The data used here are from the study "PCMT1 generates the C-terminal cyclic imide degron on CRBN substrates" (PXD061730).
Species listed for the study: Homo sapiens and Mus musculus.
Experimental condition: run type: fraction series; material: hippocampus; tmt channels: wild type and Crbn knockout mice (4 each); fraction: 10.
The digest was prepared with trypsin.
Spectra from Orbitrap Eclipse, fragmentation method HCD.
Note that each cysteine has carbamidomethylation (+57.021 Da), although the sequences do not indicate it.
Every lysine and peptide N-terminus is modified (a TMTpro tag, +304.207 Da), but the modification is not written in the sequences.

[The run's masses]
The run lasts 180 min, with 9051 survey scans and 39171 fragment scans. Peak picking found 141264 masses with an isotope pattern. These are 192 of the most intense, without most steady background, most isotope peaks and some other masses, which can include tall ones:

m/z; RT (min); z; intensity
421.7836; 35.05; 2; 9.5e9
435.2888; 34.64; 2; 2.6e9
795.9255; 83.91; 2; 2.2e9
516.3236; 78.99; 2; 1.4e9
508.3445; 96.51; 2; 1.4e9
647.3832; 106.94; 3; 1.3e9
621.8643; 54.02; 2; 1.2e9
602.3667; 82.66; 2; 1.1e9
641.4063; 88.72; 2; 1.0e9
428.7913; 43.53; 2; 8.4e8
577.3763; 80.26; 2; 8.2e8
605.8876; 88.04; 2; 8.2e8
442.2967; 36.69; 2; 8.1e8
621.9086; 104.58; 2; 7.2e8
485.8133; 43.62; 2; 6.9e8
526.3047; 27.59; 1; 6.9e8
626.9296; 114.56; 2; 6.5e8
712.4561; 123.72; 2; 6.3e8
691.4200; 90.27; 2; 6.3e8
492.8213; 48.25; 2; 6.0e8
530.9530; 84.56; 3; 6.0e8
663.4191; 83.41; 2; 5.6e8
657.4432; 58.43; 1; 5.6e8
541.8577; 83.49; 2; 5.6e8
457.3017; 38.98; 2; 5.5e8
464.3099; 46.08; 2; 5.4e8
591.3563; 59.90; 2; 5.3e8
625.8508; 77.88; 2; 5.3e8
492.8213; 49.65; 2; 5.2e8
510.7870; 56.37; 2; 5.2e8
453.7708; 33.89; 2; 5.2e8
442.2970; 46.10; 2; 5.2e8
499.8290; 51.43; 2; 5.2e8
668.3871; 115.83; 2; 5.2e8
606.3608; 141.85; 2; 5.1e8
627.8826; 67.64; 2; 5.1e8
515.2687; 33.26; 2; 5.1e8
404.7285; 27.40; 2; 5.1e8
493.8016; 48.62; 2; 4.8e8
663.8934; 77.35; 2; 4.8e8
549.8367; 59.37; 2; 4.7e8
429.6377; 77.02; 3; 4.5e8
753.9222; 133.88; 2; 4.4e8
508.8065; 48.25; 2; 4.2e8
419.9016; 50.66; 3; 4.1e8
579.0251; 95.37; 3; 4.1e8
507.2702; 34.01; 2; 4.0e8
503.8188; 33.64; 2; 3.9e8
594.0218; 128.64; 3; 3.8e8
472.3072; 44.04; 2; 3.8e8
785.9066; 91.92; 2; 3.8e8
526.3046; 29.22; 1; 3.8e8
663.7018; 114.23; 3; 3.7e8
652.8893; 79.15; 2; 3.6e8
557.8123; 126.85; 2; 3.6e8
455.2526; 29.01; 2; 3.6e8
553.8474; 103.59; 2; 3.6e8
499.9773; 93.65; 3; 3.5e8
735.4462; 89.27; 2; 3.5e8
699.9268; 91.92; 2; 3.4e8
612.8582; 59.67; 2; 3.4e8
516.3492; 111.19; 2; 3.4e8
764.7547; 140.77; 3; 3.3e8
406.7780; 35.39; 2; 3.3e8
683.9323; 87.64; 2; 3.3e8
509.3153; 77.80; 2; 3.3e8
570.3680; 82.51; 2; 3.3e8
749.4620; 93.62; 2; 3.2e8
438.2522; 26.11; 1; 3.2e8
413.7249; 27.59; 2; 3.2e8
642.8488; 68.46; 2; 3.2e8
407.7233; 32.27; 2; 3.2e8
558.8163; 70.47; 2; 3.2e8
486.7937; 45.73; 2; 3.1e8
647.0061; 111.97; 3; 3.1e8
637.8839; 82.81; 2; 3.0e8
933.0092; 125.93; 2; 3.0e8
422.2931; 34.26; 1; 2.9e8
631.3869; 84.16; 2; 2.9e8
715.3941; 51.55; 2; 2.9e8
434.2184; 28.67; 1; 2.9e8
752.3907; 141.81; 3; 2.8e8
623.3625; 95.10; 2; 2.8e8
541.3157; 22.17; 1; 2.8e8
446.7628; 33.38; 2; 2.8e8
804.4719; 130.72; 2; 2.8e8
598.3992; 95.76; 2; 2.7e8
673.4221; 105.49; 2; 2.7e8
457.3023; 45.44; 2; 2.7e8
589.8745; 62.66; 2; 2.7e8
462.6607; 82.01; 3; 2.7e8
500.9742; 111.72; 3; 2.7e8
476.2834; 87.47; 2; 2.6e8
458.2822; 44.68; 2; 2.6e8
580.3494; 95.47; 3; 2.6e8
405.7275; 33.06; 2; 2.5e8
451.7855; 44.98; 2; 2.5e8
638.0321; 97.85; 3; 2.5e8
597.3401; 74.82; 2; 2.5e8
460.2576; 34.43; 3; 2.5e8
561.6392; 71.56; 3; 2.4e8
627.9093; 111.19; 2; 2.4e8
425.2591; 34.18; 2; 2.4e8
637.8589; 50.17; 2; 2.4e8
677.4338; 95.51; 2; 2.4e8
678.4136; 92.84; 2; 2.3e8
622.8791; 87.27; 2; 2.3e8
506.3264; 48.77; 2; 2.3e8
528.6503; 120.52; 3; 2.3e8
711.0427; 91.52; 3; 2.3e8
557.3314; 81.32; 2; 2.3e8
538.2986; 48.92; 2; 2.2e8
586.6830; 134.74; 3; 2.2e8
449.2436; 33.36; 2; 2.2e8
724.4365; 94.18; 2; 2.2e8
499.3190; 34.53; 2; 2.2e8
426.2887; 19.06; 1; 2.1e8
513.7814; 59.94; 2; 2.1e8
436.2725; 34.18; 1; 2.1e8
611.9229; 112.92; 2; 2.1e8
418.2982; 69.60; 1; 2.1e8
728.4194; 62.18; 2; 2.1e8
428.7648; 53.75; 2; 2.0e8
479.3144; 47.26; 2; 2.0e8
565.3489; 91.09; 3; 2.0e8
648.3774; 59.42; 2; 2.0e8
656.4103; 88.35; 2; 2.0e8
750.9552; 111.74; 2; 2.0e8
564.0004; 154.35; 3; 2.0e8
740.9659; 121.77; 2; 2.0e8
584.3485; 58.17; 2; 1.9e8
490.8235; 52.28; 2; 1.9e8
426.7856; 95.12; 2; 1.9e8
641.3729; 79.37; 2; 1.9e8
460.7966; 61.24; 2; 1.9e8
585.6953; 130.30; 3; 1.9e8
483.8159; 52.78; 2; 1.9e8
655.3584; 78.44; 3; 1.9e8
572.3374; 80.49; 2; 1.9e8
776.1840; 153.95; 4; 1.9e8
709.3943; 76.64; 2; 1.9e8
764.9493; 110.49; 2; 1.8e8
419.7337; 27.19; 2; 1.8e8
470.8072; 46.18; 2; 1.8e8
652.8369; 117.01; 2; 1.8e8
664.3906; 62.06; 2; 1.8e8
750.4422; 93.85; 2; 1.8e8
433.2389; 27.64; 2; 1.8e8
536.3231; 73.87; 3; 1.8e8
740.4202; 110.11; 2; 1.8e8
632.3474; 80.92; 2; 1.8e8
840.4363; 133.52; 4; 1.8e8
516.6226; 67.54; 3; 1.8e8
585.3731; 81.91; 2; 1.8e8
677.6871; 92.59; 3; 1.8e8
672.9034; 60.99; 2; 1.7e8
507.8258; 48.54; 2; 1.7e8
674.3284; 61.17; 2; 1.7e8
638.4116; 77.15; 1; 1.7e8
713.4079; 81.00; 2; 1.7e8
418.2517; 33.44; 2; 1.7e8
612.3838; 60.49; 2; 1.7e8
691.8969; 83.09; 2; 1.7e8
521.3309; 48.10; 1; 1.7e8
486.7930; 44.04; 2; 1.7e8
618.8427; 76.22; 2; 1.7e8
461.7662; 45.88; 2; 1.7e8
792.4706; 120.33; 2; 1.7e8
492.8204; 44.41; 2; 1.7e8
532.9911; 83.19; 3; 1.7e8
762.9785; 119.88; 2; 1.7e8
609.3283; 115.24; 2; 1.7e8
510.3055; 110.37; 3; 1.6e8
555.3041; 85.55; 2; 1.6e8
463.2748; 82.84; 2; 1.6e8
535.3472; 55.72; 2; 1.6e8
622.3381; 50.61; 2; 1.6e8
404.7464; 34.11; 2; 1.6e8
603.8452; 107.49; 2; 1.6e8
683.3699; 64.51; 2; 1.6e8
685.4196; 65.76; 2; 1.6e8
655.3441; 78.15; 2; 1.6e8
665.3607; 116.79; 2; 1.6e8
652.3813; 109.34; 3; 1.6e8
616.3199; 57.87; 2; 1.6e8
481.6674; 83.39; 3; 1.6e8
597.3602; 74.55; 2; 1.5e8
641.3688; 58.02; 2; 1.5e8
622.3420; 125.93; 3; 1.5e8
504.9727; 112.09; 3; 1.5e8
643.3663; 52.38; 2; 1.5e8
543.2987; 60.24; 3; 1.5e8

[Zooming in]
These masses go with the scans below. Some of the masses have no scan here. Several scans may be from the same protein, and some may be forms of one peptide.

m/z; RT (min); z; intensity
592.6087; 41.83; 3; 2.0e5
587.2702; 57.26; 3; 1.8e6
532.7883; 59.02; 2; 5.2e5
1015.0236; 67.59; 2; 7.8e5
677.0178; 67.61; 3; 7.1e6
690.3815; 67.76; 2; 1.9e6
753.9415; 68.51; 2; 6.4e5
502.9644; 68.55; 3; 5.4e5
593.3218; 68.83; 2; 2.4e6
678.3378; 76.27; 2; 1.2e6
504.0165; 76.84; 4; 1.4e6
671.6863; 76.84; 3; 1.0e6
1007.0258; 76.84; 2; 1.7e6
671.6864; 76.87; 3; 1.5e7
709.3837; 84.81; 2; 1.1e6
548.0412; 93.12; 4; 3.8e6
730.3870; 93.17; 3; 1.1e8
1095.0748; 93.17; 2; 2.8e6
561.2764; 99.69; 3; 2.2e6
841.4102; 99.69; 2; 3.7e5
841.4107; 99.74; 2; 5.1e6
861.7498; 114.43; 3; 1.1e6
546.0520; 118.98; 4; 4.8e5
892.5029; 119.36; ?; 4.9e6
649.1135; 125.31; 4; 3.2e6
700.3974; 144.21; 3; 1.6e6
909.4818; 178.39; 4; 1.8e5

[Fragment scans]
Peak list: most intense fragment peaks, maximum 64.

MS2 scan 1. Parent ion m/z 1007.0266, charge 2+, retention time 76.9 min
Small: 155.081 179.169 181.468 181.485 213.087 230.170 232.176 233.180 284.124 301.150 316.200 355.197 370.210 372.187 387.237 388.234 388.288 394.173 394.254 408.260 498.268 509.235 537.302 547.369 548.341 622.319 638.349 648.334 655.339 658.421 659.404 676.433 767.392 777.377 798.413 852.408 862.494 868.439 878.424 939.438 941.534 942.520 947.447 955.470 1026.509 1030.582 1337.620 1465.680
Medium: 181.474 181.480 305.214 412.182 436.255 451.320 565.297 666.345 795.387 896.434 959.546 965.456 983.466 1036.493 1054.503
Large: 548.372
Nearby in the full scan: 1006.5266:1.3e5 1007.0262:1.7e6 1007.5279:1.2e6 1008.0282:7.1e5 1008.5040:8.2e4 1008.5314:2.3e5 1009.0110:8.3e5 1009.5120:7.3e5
Peptide matches:
- METETSAPGEQPK, probability 99%
Fragment ions:
internal-PG: 155.081
internal-PGE: 284.124
intact tag: 305.214
a1: 408.260
internal-PGEQ: 412.182
b1: 436.255
y1: 451.320
internal-PGEQP: 509.235
a2: 537.302
y2: 548.372
b2: 565.297
a3: 638.349
b3-H2O: 648.334
y3-H2O: 658.421
y3-NH3: 659.404
b3: 666.345
y3: 676.433
a4: 767.392
b4-H2O: 777.377
b4: 795.387
y5: 862.494
a5: 868.439
b5-H2O: 878.424
b5: 896.434
y6-H2O: 941.534
y6-NH3: 942.520
a6: 955.470
y6: 959.546
b6-H2O: 965.456
b6: 983.466
a7: 1026.509
y7: 1030.582
b7-H2O: 1036.493
b7: 1054.503
b10: 1337.620
b11: 1465.680

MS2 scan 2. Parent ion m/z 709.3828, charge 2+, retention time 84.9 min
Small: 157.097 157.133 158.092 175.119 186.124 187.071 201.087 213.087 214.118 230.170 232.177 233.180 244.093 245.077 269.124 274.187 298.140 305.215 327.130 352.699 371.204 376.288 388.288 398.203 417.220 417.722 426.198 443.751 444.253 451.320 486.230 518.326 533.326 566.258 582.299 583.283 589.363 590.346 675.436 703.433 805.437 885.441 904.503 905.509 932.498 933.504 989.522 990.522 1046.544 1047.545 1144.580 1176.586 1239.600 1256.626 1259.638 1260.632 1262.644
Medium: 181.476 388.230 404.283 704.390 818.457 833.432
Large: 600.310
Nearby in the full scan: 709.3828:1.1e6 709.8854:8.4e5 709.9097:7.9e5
Peptide matches:
- VEGLDPDNVR, probability 99%
Fragment ions:
y1-NH3: 158.092
y1: 175.119
internal-NV-CO: 186.124
internal-EG: 187.071
internal-DP: 213.087
internal-NV: 214.118
y2: 274.187
intact tag: 305.215
internal-PDN: 327.130
y3-NH3: 371.204
a1: 376.288
y3: 388.230
b1: 404.283
internal-PDNV: 426.198
y4-NH3: 486.230
b2: 533.326
y5-H2O: 582.299
y5-NH3: 583.283
b3: 590.346
y5: 600.310
a4: 675.436
b4: 703.433
b5: 818.457
y8: 885.441
b8: 1144.580

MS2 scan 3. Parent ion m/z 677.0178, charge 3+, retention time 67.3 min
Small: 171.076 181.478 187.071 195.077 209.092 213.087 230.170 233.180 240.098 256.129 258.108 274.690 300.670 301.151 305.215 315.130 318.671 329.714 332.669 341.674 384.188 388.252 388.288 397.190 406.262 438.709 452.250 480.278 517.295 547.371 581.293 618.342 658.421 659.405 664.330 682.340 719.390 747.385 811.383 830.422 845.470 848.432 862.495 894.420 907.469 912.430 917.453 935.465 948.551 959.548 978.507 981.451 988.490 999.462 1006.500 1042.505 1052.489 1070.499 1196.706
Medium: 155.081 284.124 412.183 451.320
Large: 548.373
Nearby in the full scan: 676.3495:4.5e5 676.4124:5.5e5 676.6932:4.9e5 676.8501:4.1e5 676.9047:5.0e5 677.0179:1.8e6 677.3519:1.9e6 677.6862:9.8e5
Compared with scan 1, the neutral mass is about 15.99 Da heavier. Shared peaks include that scan's y1, y2, y5 and y6. Moved by the same mass: that scan's b1 to 452.250, b2 to 581.293, b3 to 682.340, b4 to 811.383, b5 to 912.430.
Peptide matches:
- M[+15.9949]ETETSAPGEQPK, probability 99%
Fragment ions:
internal-PG: 155.081
internal-GE: 187.071
internal-EQ-H2O: 240.098
internal-SAP: 256.129
internal-EQ: 258.108
y2++: 274.690
internal-PGE: 284.124
intact tag: 305.215
internal-GEQ: 315.130
internal-PGEQ: 412.183
y1: 451.320
b1: 452.250
y6++: 480.278
b2-CH4SO: 517.295
y2: 548.373
b2: 581.293
b3-CH4SO: 618.342
y3-H2O: 658.421
y3-NH3: 659.405
b3-H2O: 664.330
b3: 682.340
b4-CH4SO: 747.385
b4: 811.383
y5-NH3: 845.470
b5-CH4SO: 848.432
y5: 862.495
b5-H2O: 894.420
b5: 912.430
b6-CH4SO: 935.465
y6: 959.548
b6-H2O: 981.451
b6: 999.462
b7-CH4SO: 1006.500
a7: 1042.505
b7-H2O: 1052.489
b7: 1070.499

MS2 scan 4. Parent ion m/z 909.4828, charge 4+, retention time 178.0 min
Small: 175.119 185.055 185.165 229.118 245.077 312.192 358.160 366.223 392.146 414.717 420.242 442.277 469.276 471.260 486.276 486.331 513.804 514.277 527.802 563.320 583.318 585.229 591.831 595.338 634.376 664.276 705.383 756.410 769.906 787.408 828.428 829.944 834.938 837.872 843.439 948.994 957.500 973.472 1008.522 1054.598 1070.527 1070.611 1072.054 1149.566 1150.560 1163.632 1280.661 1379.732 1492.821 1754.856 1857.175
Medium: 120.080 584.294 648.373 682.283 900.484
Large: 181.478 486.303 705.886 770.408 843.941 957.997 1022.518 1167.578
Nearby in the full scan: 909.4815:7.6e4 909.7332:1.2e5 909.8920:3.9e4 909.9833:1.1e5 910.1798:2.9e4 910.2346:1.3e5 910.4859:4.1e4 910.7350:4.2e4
Peptide matches:
- DRHDLIAGIDEFLDEVIVLPPGEWDPTIR, probability 99%
Fragment ions:
immonium F: 120.080
y1: 175.119
internal-DL: 229.118
internal-DE: 245.077
internal-PTI: 312.192
internal-IDE: 358.160
internal-DEF: 392.146
b4++: 414.717
b1: 420.242
y4-NH3: 469.276
b5++: 471.260
y4: 486.303
b6++: 527.802
b7++: 563.320
y5-H2O: 583.318
y10++: 584.294
internal-PGEWD: 585.229
b8++: 591.831
b9++: 648.373
internal-PPGEWD: 682.283
b10++: 705.886
b11++: 770.408
y6: 787.408
b4: 828.428
b12-H2O++: 834.938
b12++: 843.941
b13++: 900.484
b14-H2O++: 948.994
b14++: 957.997
y8: 973.472
b15++: 1022.518
b6: 1054.598
y9: 1070.527
b16++: 1072.054
y10-H2O: 1149.566
y10-NH3: 1150.560
y10: 1167.578
y11: 1280.661
y12: 1379.732
y13: 1492.821

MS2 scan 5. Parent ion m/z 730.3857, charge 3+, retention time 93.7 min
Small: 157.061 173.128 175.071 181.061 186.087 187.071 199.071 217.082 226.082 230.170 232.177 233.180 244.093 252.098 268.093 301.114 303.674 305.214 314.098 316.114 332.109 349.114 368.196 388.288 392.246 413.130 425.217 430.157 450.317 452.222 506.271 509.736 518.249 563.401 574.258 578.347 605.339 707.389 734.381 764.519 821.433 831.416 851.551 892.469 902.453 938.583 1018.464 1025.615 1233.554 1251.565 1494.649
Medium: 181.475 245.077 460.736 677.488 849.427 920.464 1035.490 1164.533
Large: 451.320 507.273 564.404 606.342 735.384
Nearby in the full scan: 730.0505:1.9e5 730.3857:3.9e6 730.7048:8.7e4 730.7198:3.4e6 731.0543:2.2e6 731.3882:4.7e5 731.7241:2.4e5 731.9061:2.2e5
Peptide matches:
- SDVENADESSSSILK, probability 99%
Fragment ions:
internal-SS-H2O: 157.061
internal-SS: 175.071
internal-NA: 186.087
internal-AD: 187.071
internal-ES-H2O: 199.071
internal-ES: 217.082
internal-EN-H2O: 226.082
internal-EN: 244.093
internal-DE: 245.077
internal-NAD: 301.114
intact tag: 305.214
internal-DES-H2O: 314.098
internal-ADE: 316.114
internal-DES: 332.109
b1: 392.246
internal-ENAD: 430.157
y1: 451.320
b2: 507.273
y2: 564.404
a3: 578.347
b3: 606.342
y3: 677.488
a4: 707.389
b4: 735.384
y4: 764.519
a5: 821.433
b5-H2O: 831.416
b5: 849.427
y5: 851.551
a6: 892.469
b6-H2O: 902.453
b6: 920.464
y6: 938.583
b7-NH3: 1018.464
y7: 1025.615
b7: 1035.490
b8: 1164.533
b9-H2O: 1233.554
b9: 1251.565
b12-H2O: 1494.649

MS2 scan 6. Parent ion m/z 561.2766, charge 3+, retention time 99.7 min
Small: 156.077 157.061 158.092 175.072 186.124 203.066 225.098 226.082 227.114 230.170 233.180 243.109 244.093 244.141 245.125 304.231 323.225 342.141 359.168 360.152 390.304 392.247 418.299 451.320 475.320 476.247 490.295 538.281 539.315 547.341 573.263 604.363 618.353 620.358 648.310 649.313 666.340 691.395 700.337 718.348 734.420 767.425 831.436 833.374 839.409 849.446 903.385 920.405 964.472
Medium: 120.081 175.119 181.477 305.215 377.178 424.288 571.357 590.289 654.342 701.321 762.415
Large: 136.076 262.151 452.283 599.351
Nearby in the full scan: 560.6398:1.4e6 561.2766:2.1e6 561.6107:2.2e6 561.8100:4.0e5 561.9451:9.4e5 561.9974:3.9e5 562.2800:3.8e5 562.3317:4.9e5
Peptide matches:
- FFYSDQNVDSR, probability 99%
Fragment ions:
immonium F: 120.081
immonium Y: 136.076
y1-NH3: 158.092
internal-SD-CO: 175.072
y1: 175.119
internal-SD: 203.066
internal-QN: 243.109
internal-DQ: 244.093
y2-H2O: 244.141
y2-NH3: 245.125
y2: 262.151
intact tag: 305.215
y3-H2O: 359.168
y3-NH3: 360.152
y3: 377.178
a1: 424.288
b1: 452.283
y4: 476.247
a2: 571.357
y5-NH3: 573.263
y5: 590.289
b2: 599.351
y6-H2O: 700.337
y6-NH3: 701.321
y6: 718.348
a3: 734.420
b3: 762.415
b4-H2O: 831.436
y7: 833.374
b4: 849.446
y8-NH3: 903.385
y8: 920.405
b5: 964.472

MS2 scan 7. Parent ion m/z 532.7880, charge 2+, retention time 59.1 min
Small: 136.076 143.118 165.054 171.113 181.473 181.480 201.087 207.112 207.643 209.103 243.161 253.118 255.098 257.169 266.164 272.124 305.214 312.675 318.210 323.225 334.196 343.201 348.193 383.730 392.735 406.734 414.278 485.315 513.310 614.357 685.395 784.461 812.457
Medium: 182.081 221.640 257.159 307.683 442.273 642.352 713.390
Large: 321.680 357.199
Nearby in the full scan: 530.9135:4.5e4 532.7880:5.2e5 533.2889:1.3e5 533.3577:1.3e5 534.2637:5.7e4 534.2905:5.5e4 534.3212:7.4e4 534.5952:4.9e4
Peptide matches:
- HAEAVAY, probability 99%
Fragment ions:
immonium Y: 136.076
internal-AV-CO: 143.118
internal-AV: 171.113
y1: 182.081
internal-AE: 201.087
y2: 253.118
internal-AEA: 272.124
intact tag: 305.214
b4-H2O++: 348.193
b4++: 357.199
b5++: 406.734
a1: 414.278
b1: 442.273
a2: 485.315
b2: 513.310
a3: 614.357
b3: 642.352
a4: 685.395
b4: 713.390
a5: 784.461
b5: 812.457

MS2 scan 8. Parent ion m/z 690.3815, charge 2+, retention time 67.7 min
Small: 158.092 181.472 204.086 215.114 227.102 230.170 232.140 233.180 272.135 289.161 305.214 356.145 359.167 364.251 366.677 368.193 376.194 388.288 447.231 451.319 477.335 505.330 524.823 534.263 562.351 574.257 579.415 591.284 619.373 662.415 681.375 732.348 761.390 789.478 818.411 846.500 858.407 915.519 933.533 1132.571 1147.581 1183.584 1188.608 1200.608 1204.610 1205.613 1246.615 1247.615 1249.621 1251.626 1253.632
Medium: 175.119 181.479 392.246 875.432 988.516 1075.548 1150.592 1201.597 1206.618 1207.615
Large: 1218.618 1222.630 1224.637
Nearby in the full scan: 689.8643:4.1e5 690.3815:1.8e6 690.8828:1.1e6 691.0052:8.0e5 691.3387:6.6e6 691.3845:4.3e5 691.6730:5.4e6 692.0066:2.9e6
Peptide matches:
- SLGGAVGSASGGR, probability 99%
Fragment ions:
y1-NH3: 158.092
y1: 175.119
y2-NH3: 215.114
y2: 232.140
y3-NH3: 272.135
y3: 289.161
intact tag: 305.214
y4-NH3: 359.167
a1: 364.251
y4: 376.194
b1: 392.246
y5: 447.231
a2: 477.335
b2: 505.330
y6: 534.263
b3: 562.351
y7-NH3: 574.257
y7: 591.284
b4: 619.373
parent-H2O++: 681.375
y9: 761.390
b6: 789.478
y10: 818.411
b7: 846.500
y11-NH3: 858.407
y11: 875.432
b8-H2O: 915.519
b8: 933.533
y12: 988.516

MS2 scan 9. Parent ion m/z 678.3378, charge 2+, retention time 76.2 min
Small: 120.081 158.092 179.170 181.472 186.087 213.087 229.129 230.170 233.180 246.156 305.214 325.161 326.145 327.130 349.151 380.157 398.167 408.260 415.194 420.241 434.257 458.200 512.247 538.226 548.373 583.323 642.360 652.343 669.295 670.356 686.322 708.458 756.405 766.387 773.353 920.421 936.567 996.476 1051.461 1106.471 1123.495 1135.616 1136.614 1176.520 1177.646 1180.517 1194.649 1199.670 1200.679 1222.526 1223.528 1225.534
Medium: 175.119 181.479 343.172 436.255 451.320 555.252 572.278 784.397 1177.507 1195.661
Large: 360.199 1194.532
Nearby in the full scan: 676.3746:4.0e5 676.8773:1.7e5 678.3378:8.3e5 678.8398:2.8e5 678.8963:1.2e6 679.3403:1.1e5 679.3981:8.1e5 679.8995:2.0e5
Peptide matches:
- MFSNPDNAR, probability 99%
Fragment ions:
immonium F: 120.081
y1-NH3: 158.092
y1: 175.119
internal-NA: 186.087
internal-PD: 213.087
y2-NH3: 229.129
y2: 246.156
intact tag: 305.214
internal-NPD: 327.130
y3-NH3: 343.172
internal-FSN: 349.151
y3: 360.199
internal-PDNA: 398.167
a1: 408.260
b1: 436.255
y4-NH3: 458.200
y5-NH3: 555.252
y5: 572.278
b2: 583.323
a3: 642.360
b3-H2O: 652.343
y6-NH3: 669.295
b3: 670.356
y6: 686.322
a4: 756.405
b4-H2O: 766.387
y7: 773.353
b4: 784.397
y8: 920.421
b6: 996.476

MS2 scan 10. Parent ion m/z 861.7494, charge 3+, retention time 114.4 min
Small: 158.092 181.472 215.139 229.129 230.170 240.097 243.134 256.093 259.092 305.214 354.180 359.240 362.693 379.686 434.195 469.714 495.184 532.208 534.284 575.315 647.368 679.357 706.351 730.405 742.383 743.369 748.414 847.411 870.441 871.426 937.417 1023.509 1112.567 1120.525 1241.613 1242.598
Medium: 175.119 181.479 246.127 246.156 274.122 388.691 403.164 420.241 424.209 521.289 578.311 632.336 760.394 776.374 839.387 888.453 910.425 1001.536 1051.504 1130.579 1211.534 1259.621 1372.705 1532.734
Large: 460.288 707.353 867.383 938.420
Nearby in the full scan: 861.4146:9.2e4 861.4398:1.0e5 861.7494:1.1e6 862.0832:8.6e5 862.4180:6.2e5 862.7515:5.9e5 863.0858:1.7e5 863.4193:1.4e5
Peptide matches:
- DTGECAICLEELQQGDTIAR, probability 99%
Fragment ions:
y1-NH3: 158.092
y1: 175.119
internal-TI: 215.139
y2-NH3: 229.129
internal-LE: 243.134
internal-IC-CO: 246.127
y2: 246.156
internal-EE: 259.092
internal-IC: 274.122
intact tag: 305.214
y3: 359.240
internal-CLE: 403.164
b1: 420.241
y4: 460.288
b2: 521.289
internal-CLEE: 532.208
y5: 575.315
b3: 578.311
y6: 632.336
a4: 679.357
b4: 707.353
y7-H2O: 742.383
y7-NH3: 743.369
y7: 760.394
a5: 839.387
b5: 867.383
y8-H2O: 870.441
y8-NH3: 871.426
y8: 888.453
a6: 910.425
b6: 938.420
y9: 1001.536
a7: 1023.509
b7: 1051.504
y10-H2O: 1112.567
y10: 1130.579
b8: 1211.534
y11-H2O: 1241.613
y11-NH3: 1242.598
y11: 1259.621
y12: 1372.705
y13: 1532.734

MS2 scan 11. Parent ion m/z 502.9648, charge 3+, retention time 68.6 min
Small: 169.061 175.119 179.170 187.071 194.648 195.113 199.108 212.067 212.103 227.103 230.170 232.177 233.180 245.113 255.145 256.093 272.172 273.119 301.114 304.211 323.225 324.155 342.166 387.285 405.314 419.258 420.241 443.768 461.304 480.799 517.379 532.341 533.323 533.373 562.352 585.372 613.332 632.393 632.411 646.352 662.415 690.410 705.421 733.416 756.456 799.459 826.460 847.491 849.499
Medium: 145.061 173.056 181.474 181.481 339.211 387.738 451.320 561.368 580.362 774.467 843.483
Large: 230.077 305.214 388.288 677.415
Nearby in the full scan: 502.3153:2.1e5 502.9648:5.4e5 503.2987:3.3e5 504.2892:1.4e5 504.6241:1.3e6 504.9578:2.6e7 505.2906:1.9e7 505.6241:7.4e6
Peptide matches:
- ELWPPEK, probability 85%
Fragment ions:
intact tag: 305.214
internal-PPE: 324.155
y3++: 339.211
y4++: 387.738
y1: 451.320
y2-H2O: 562.352
y2: 580.362
y3: 677.415
a3: 705.421
b3: 733.416
y4-H2O: 756.456
y4: 774.467

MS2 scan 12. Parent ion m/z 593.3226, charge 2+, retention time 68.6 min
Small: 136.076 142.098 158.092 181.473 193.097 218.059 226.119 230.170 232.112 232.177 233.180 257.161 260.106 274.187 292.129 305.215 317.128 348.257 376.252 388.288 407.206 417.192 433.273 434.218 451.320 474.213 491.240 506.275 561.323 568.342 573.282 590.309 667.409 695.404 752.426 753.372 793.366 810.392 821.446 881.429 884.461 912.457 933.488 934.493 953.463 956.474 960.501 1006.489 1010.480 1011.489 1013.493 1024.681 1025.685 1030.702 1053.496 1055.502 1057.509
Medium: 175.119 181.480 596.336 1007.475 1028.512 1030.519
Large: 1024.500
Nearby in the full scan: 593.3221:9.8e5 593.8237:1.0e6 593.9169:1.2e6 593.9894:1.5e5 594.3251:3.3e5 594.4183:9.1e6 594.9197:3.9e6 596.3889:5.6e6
Peptide matches:
- AGYVGCVR, probability 99%
Fragment ions:
immonium Y: 136.076
y1-NH3: 158.092
y1: 175.119
y2-NH3: 257.161
y2: 274.187
intact tag: 305.215
internal-VGC: 317.128
a1: 348.257
b1: 376.252
y3-NH3: 417.192
b2: 433.273
y3: 434.218
y4-NH3: 474.213
y4: 491.240
a3: 568.342
y5-NH3: 573.282
y5: 590.309
b3: 596.336
a4: 667.409
b4: 695.404
b5: 752.426
y6: 753.372
y7-NH3: 793.366
y7: 810.392
a6: 884.461
b6: 912.457

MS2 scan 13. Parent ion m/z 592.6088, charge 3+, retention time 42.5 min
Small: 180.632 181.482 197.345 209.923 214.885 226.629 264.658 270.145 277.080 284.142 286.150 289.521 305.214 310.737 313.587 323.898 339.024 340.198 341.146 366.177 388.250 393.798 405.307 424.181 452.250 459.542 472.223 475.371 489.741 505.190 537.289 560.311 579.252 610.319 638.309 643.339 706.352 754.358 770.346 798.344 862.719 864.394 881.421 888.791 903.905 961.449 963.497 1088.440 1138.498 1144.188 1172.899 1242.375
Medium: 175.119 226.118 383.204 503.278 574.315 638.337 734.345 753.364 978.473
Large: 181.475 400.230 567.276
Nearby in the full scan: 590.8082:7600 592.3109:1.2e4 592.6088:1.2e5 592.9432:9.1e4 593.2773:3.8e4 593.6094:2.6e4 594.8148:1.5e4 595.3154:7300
Peptide matches:
- M[+15.9949]DACPQDTHPQR, probability 99%
Fragment ions:
y1: 175.119
internal-PQ: 226.118
y2-NH3: 286.150
intact tag: 305.214
internal-PQD: 341.146
y3-NH3: 383.204
y3: 400.230
b1: 452.250
y8++: 489.741
b2-CH4SO: 503.278
y4: 537.289
b2: 567.276
b3-CH4SO: 574.315
internal-PQDTH: 579.252
a3: 610.319
b3: 638.309
y5: 638.337
b4-CH4SO: 734.345
y6: 753.364
a4: 770.346
b4: 798.344
y7-NH3: 864.394
y7: 881.421
y8-NH3: 961.449
y8: 978.473

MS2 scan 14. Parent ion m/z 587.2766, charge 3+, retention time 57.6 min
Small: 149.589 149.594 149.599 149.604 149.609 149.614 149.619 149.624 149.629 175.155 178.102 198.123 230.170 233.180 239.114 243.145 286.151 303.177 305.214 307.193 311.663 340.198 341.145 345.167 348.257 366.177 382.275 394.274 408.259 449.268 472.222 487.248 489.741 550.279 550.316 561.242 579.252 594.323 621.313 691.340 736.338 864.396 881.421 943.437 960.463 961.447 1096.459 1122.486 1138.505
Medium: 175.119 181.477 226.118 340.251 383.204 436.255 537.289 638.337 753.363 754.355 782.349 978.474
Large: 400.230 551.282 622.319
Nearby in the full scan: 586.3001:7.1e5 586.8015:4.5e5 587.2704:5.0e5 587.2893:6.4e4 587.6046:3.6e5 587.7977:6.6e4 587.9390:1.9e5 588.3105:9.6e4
Compared with scan 13, this peptide measures about 16.00 Da lighter. The peaks in common include scan 13's y1, y3, y4, y5, y6, y7, y8 and y8++. Moved by the same mass: that scan's b1 to 436.255, b2 to 551.282, b3 to 622.319, b4 to 782.349.
Peptide matches:
- MDACPQDTHPQR, probability 99%
Fragment ions:
y1: 175.119
internal-PQ-CO: 198.123
internal-PQ: 226.118
internal-TH: 239.114
y2-NH3: 286.151
y2: 303.177
intact tag: 305.214
internal-PQD: 341.145
y3-NH3: 383.204
y3: 400.230
a1: 408.259
b1: 436.255
y8++: 489.741
y4: 537.289
b2: 551.282
y9-NH3++: 561.242
internal-PQDTH: 579.252
a3: 594.323
y5-NH3: 621.313
b3: 622.319
y5: 638.337
y6-NH3: 736.338
y6: 753.363
a4: 754.355
b4: 782.349
y7-NH3: 864.396
y7: 881.421
y8-H2O: 960.463
y8-NH3: 961.447
y8: 978.474
b7: 1122.486
y9: 1138.505

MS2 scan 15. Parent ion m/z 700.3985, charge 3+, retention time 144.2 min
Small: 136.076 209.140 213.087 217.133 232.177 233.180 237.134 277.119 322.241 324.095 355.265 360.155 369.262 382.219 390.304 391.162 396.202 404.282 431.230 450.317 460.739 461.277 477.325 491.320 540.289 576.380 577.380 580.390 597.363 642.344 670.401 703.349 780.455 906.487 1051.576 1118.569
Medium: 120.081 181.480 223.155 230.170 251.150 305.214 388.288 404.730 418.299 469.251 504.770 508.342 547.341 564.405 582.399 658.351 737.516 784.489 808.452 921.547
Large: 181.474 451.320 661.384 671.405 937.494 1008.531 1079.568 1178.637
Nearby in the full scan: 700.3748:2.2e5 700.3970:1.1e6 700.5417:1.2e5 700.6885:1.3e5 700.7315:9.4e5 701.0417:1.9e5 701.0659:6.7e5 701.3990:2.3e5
Peptide matches:
- LENFEAAVHLYGK, probability 99%
Fragment ions:
immonium F: 120.081
immonium Y: 136.076
internal-VH-CO: 209.140
internal-HL-CO: 223.155
internal-VH: 237.134
internal-HL: 251.150
internal-FE: 277.119
intact tag: 305.214
a1: 390.304
internal-ENF: 391.162
b1: 418.299
y1: 451.320
y5++: 461.277
y2: 508.342
b2: 547.341
b9++: 658.351
b3: 661.384
y3: 671.405
a4: 780.455
y4: 784.489
b4: 808.452
y5: 921.547
b5: 937.494
b6: 1008.531
a7: 1051.576
b7: 1079.568
b8: 1178.637

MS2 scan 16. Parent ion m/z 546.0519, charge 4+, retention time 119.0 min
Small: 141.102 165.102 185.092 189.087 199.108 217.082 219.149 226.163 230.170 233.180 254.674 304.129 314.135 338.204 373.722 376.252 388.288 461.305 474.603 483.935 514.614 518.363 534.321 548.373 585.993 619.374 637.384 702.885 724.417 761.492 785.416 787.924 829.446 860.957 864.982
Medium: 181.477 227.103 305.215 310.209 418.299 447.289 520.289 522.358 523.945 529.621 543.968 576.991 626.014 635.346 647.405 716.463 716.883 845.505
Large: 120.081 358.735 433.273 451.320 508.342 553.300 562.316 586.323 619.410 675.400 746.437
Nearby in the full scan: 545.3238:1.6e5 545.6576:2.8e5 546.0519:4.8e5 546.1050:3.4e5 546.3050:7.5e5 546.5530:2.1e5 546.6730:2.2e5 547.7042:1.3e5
Peptide matches:
- QELAVFCSPEPPAK, probability 99%
Fragment ions:
immonium F: 120.081
internal-SP: 185.092
internal-PE-CO: 199.108
y1++: 226.163
internal-PE: 227.103
intact tag: 305.215
y3++: 310.209
internal-SPE: 314.135
y4++: 358.735
b1: 433.273
y1: 451.320
y2: 522.358
a2: 534.321
b2: 562.316
y3: 619.410
a3: 647.405
b3: 675.400
y4: 716.463
b4: 746.437
b5: 845.505

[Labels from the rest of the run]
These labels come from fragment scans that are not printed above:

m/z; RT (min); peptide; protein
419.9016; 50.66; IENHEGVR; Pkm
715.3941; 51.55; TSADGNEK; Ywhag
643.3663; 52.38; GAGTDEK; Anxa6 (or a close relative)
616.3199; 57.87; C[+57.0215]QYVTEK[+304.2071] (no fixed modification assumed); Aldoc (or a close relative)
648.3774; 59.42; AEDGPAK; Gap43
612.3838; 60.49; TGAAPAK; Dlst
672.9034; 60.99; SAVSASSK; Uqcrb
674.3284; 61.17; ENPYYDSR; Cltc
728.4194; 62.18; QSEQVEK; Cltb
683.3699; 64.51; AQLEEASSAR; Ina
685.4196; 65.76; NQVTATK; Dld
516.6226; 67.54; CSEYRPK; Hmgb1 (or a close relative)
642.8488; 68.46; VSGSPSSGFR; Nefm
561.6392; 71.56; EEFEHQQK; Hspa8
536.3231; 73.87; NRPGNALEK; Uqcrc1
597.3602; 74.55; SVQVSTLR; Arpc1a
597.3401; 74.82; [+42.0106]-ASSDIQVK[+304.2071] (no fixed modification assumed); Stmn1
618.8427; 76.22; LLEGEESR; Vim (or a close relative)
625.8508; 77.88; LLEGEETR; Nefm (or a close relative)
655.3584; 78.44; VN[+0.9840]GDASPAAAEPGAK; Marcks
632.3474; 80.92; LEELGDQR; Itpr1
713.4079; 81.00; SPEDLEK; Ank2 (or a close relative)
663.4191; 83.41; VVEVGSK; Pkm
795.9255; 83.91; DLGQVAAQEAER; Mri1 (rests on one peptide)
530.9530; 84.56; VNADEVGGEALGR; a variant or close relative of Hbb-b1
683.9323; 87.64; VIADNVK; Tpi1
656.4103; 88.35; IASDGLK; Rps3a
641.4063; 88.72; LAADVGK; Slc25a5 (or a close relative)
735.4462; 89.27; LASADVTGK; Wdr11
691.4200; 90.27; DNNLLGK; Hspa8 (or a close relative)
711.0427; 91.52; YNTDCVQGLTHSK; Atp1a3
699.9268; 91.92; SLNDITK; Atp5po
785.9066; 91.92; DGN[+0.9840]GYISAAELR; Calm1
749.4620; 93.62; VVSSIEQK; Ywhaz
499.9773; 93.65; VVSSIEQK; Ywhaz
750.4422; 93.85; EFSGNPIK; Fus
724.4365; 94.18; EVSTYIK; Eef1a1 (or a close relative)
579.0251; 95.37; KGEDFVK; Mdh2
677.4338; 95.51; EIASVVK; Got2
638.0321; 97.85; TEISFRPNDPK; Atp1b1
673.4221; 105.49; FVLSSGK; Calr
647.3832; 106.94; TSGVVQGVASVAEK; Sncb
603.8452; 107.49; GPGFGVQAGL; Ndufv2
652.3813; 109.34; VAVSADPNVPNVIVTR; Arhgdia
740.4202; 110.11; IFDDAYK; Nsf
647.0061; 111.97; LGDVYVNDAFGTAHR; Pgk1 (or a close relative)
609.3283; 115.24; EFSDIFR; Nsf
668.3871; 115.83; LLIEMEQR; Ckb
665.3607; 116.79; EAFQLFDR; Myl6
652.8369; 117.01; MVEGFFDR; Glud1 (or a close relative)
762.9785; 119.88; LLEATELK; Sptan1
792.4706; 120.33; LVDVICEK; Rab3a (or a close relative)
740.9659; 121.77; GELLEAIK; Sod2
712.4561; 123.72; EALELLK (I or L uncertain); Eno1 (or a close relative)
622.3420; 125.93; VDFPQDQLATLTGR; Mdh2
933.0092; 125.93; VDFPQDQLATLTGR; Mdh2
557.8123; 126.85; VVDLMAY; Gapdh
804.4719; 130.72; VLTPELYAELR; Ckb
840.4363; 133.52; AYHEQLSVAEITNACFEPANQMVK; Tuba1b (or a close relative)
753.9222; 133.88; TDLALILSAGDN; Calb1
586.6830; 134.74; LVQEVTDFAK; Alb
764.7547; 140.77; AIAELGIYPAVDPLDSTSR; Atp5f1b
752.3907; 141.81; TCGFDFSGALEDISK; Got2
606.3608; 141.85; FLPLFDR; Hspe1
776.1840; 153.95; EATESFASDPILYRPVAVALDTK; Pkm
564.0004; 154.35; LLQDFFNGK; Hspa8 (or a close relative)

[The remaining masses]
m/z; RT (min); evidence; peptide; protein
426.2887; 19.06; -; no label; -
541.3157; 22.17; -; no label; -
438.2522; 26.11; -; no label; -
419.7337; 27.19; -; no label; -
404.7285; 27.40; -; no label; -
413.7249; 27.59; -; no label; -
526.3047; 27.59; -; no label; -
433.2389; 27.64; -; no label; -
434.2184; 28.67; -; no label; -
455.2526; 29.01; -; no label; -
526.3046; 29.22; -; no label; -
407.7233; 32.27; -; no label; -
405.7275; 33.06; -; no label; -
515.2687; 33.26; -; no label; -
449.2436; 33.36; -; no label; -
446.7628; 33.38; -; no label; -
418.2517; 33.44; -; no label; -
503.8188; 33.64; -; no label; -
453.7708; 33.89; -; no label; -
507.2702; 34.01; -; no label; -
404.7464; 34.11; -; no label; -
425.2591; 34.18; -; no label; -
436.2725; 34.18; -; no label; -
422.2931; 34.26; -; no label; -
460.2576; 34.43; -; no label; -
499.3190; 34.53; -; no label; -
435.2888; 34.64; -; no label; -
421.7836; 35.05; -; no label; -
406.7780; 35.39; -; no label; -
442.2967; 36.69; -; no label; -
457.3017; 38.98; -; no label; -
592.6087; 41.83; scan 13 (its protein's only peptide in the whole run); M[+15.9949]DACPQDTHPQR; Jph3 (rests on one peptide)
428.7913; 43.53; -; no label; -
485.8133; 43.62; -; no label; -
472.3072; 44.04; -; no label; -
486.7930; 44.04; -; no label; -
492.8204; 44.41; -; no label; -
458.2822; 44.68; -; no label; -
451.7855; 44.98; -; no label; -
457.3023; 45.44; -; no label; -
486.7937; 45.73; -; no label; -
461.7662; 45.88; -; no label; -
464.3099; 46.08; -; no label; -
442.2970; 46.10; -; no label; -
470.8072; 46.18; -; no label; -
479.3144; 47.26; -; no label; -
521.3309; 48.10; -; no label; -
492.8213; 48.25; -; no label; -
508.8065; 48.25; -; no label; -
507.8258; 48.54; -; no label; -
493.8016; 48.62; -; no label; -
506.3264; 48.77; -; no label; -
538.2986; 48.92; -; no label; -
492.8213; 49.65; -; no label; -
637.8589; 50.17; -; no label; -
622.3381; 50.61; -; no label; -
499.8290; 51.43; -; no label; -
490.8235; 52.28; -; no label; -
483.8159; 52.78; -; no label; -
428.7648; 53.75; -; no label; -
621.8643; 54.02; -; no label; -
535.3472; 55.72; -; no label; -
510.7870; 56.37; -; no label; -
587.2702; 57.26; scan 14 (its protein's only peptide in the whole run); MDACPQDTHPQR; Jph3 (rests on one peptide)
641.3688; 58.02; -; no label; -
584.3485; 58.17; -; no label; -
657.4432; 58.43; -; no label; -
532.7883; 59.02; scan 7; HAEAVAY; Sgta
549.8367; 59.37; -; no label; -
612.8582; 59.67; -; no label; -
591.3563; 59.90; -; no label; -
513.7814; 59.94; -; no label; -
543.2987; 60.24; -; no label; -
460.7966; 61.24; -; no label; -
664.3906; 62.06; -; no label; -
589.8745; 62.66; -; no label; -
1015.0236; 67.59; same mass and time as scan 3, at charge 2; M[+15.9949]ETETSAPGEQPK; Slc4a4
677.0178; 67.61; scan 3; M[+15.9949]ETETSAPGEQPK; Slc4a4
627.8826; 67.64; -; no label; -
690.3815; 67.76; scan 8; SLGGAVGSASGGR; Znrf2
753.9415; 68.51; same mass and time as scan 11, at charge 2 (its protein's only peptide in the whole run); ELWPPEK; PET100 (rests on one peptide)
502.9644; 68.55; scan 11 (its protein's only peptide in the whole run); ELWPPEK; PET100 (rests on one peptide)
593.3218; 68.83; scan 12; AGYVGCVR; Nrxn2
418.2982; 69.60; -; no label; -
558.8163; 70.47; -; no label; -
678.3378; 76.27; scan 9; MFSNPDNAR; a variant or close relative of Slc4a4
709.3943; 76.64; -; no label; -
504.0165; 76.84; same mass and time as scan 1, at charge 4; METETSAPGEQPK; Slc4a4
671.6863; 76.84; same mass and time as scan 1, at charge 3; METETSAPGEQPK; Slc4a4
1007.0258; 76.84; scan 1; METETSAPGEQPK; Slc4a4
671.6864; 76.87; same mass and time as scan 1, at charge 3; METETSAPGEQPK; Slc4a4
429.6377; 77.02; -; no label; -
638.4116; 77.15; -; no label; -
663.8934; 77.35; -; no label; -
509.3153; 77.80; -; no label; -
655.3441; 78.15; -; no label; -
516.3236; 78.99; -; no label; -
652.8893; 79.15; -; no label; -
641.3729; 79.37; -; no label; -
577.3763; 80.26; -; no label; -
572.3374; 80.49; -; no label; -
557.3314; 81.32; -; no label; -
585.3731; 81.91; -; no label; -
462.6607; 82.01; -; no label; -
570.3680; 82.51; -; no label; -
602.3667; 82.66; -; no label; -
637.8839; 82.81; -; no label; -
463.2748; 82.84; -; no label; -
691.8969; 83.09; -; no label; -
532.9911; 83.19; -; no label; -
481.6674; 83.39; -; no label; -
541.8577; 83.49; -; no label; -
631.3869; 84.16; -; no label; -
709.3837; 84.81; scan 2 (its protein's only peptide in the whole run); VEGLDPDNVR; Gpkow (rests on one peptide)
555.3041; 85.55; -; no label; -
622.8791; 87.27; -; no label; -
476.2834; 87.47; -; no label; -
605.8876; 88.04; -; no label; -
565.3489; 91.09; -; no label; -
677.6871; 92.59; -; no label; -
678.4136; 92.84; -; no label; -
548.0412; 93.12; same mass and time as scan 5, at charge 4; SDVENADESSSSILK; Slc4a4
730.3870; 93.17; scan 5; SDVENADESSSSILK; Slc4a4
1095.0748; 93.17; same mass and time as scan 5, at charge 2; SDVENADESSSSILK; Slc4a4
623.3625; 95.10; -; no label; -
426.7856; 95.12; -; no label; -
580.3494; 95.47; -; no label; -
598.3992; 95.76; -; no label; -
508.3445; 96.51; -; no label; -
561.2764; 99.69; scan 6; FFYSDQNVDSR; Tln1 (or a close relative)
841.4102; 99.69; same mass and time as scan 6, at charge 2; FFYSDQNVDSR; Tln1 (or a close relative)
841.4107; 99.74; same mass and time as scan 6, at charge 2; FFYSDQNVDSR; Tln1 (or a close relative)
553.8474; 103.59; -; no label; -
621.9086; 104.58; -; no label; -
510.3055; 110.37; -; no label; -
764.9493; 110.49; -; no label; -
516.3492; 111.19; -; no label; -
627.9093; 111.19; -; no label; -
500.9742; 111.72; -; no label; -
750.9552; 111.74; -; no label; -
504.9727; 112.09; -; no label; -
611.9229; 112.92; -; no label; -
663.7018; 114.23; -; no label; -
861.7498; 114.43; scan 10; DTGECAICLEELQQGDTIAR; Znrf2
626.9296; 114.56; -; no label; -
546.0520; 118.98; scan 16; QELAVFCSPEPPAK; Tln1
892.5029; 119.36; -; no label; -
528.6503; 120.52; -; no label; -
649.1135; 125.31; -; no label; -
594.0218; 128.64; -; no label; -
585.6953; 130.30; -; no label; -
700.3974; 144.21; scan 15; LENFEAAVHLYGK; Sgta
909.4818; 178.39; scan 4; DRHDLIAGIDEFLDEVIVLPPGEWDPTIR; Slc4a4

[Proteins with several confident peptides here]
- Scans 1, 3, 4, 5 and 9: 4 peptides of Electrogenic sodium bicarbonate cotransporter 1 (Slc4a4, O88343) or of its close relatives.
- Scans 6 and 16: 2 peptides of Talin-1 (Tln1, P26039). These scans cover residues 197-207 and 2155-2168 of its 2541 residues. 1 of the peptides could also come from a close relative.
- Scans 7 and 15: 2 peptides of Small glutamine-rich tetratricopeptide repeat-containing protein alpha (Sgta, Q8BJU0). These scans cover residues 105-117 and 176-182 of its 315 residues.
- Scans 8 and 10: 2 peptides of E3 ubiquitin-protein ligase ZNRF2 (Znrf2, Q71FD5). These scans cover residues 75-87 and 191-210 of its 238 residues.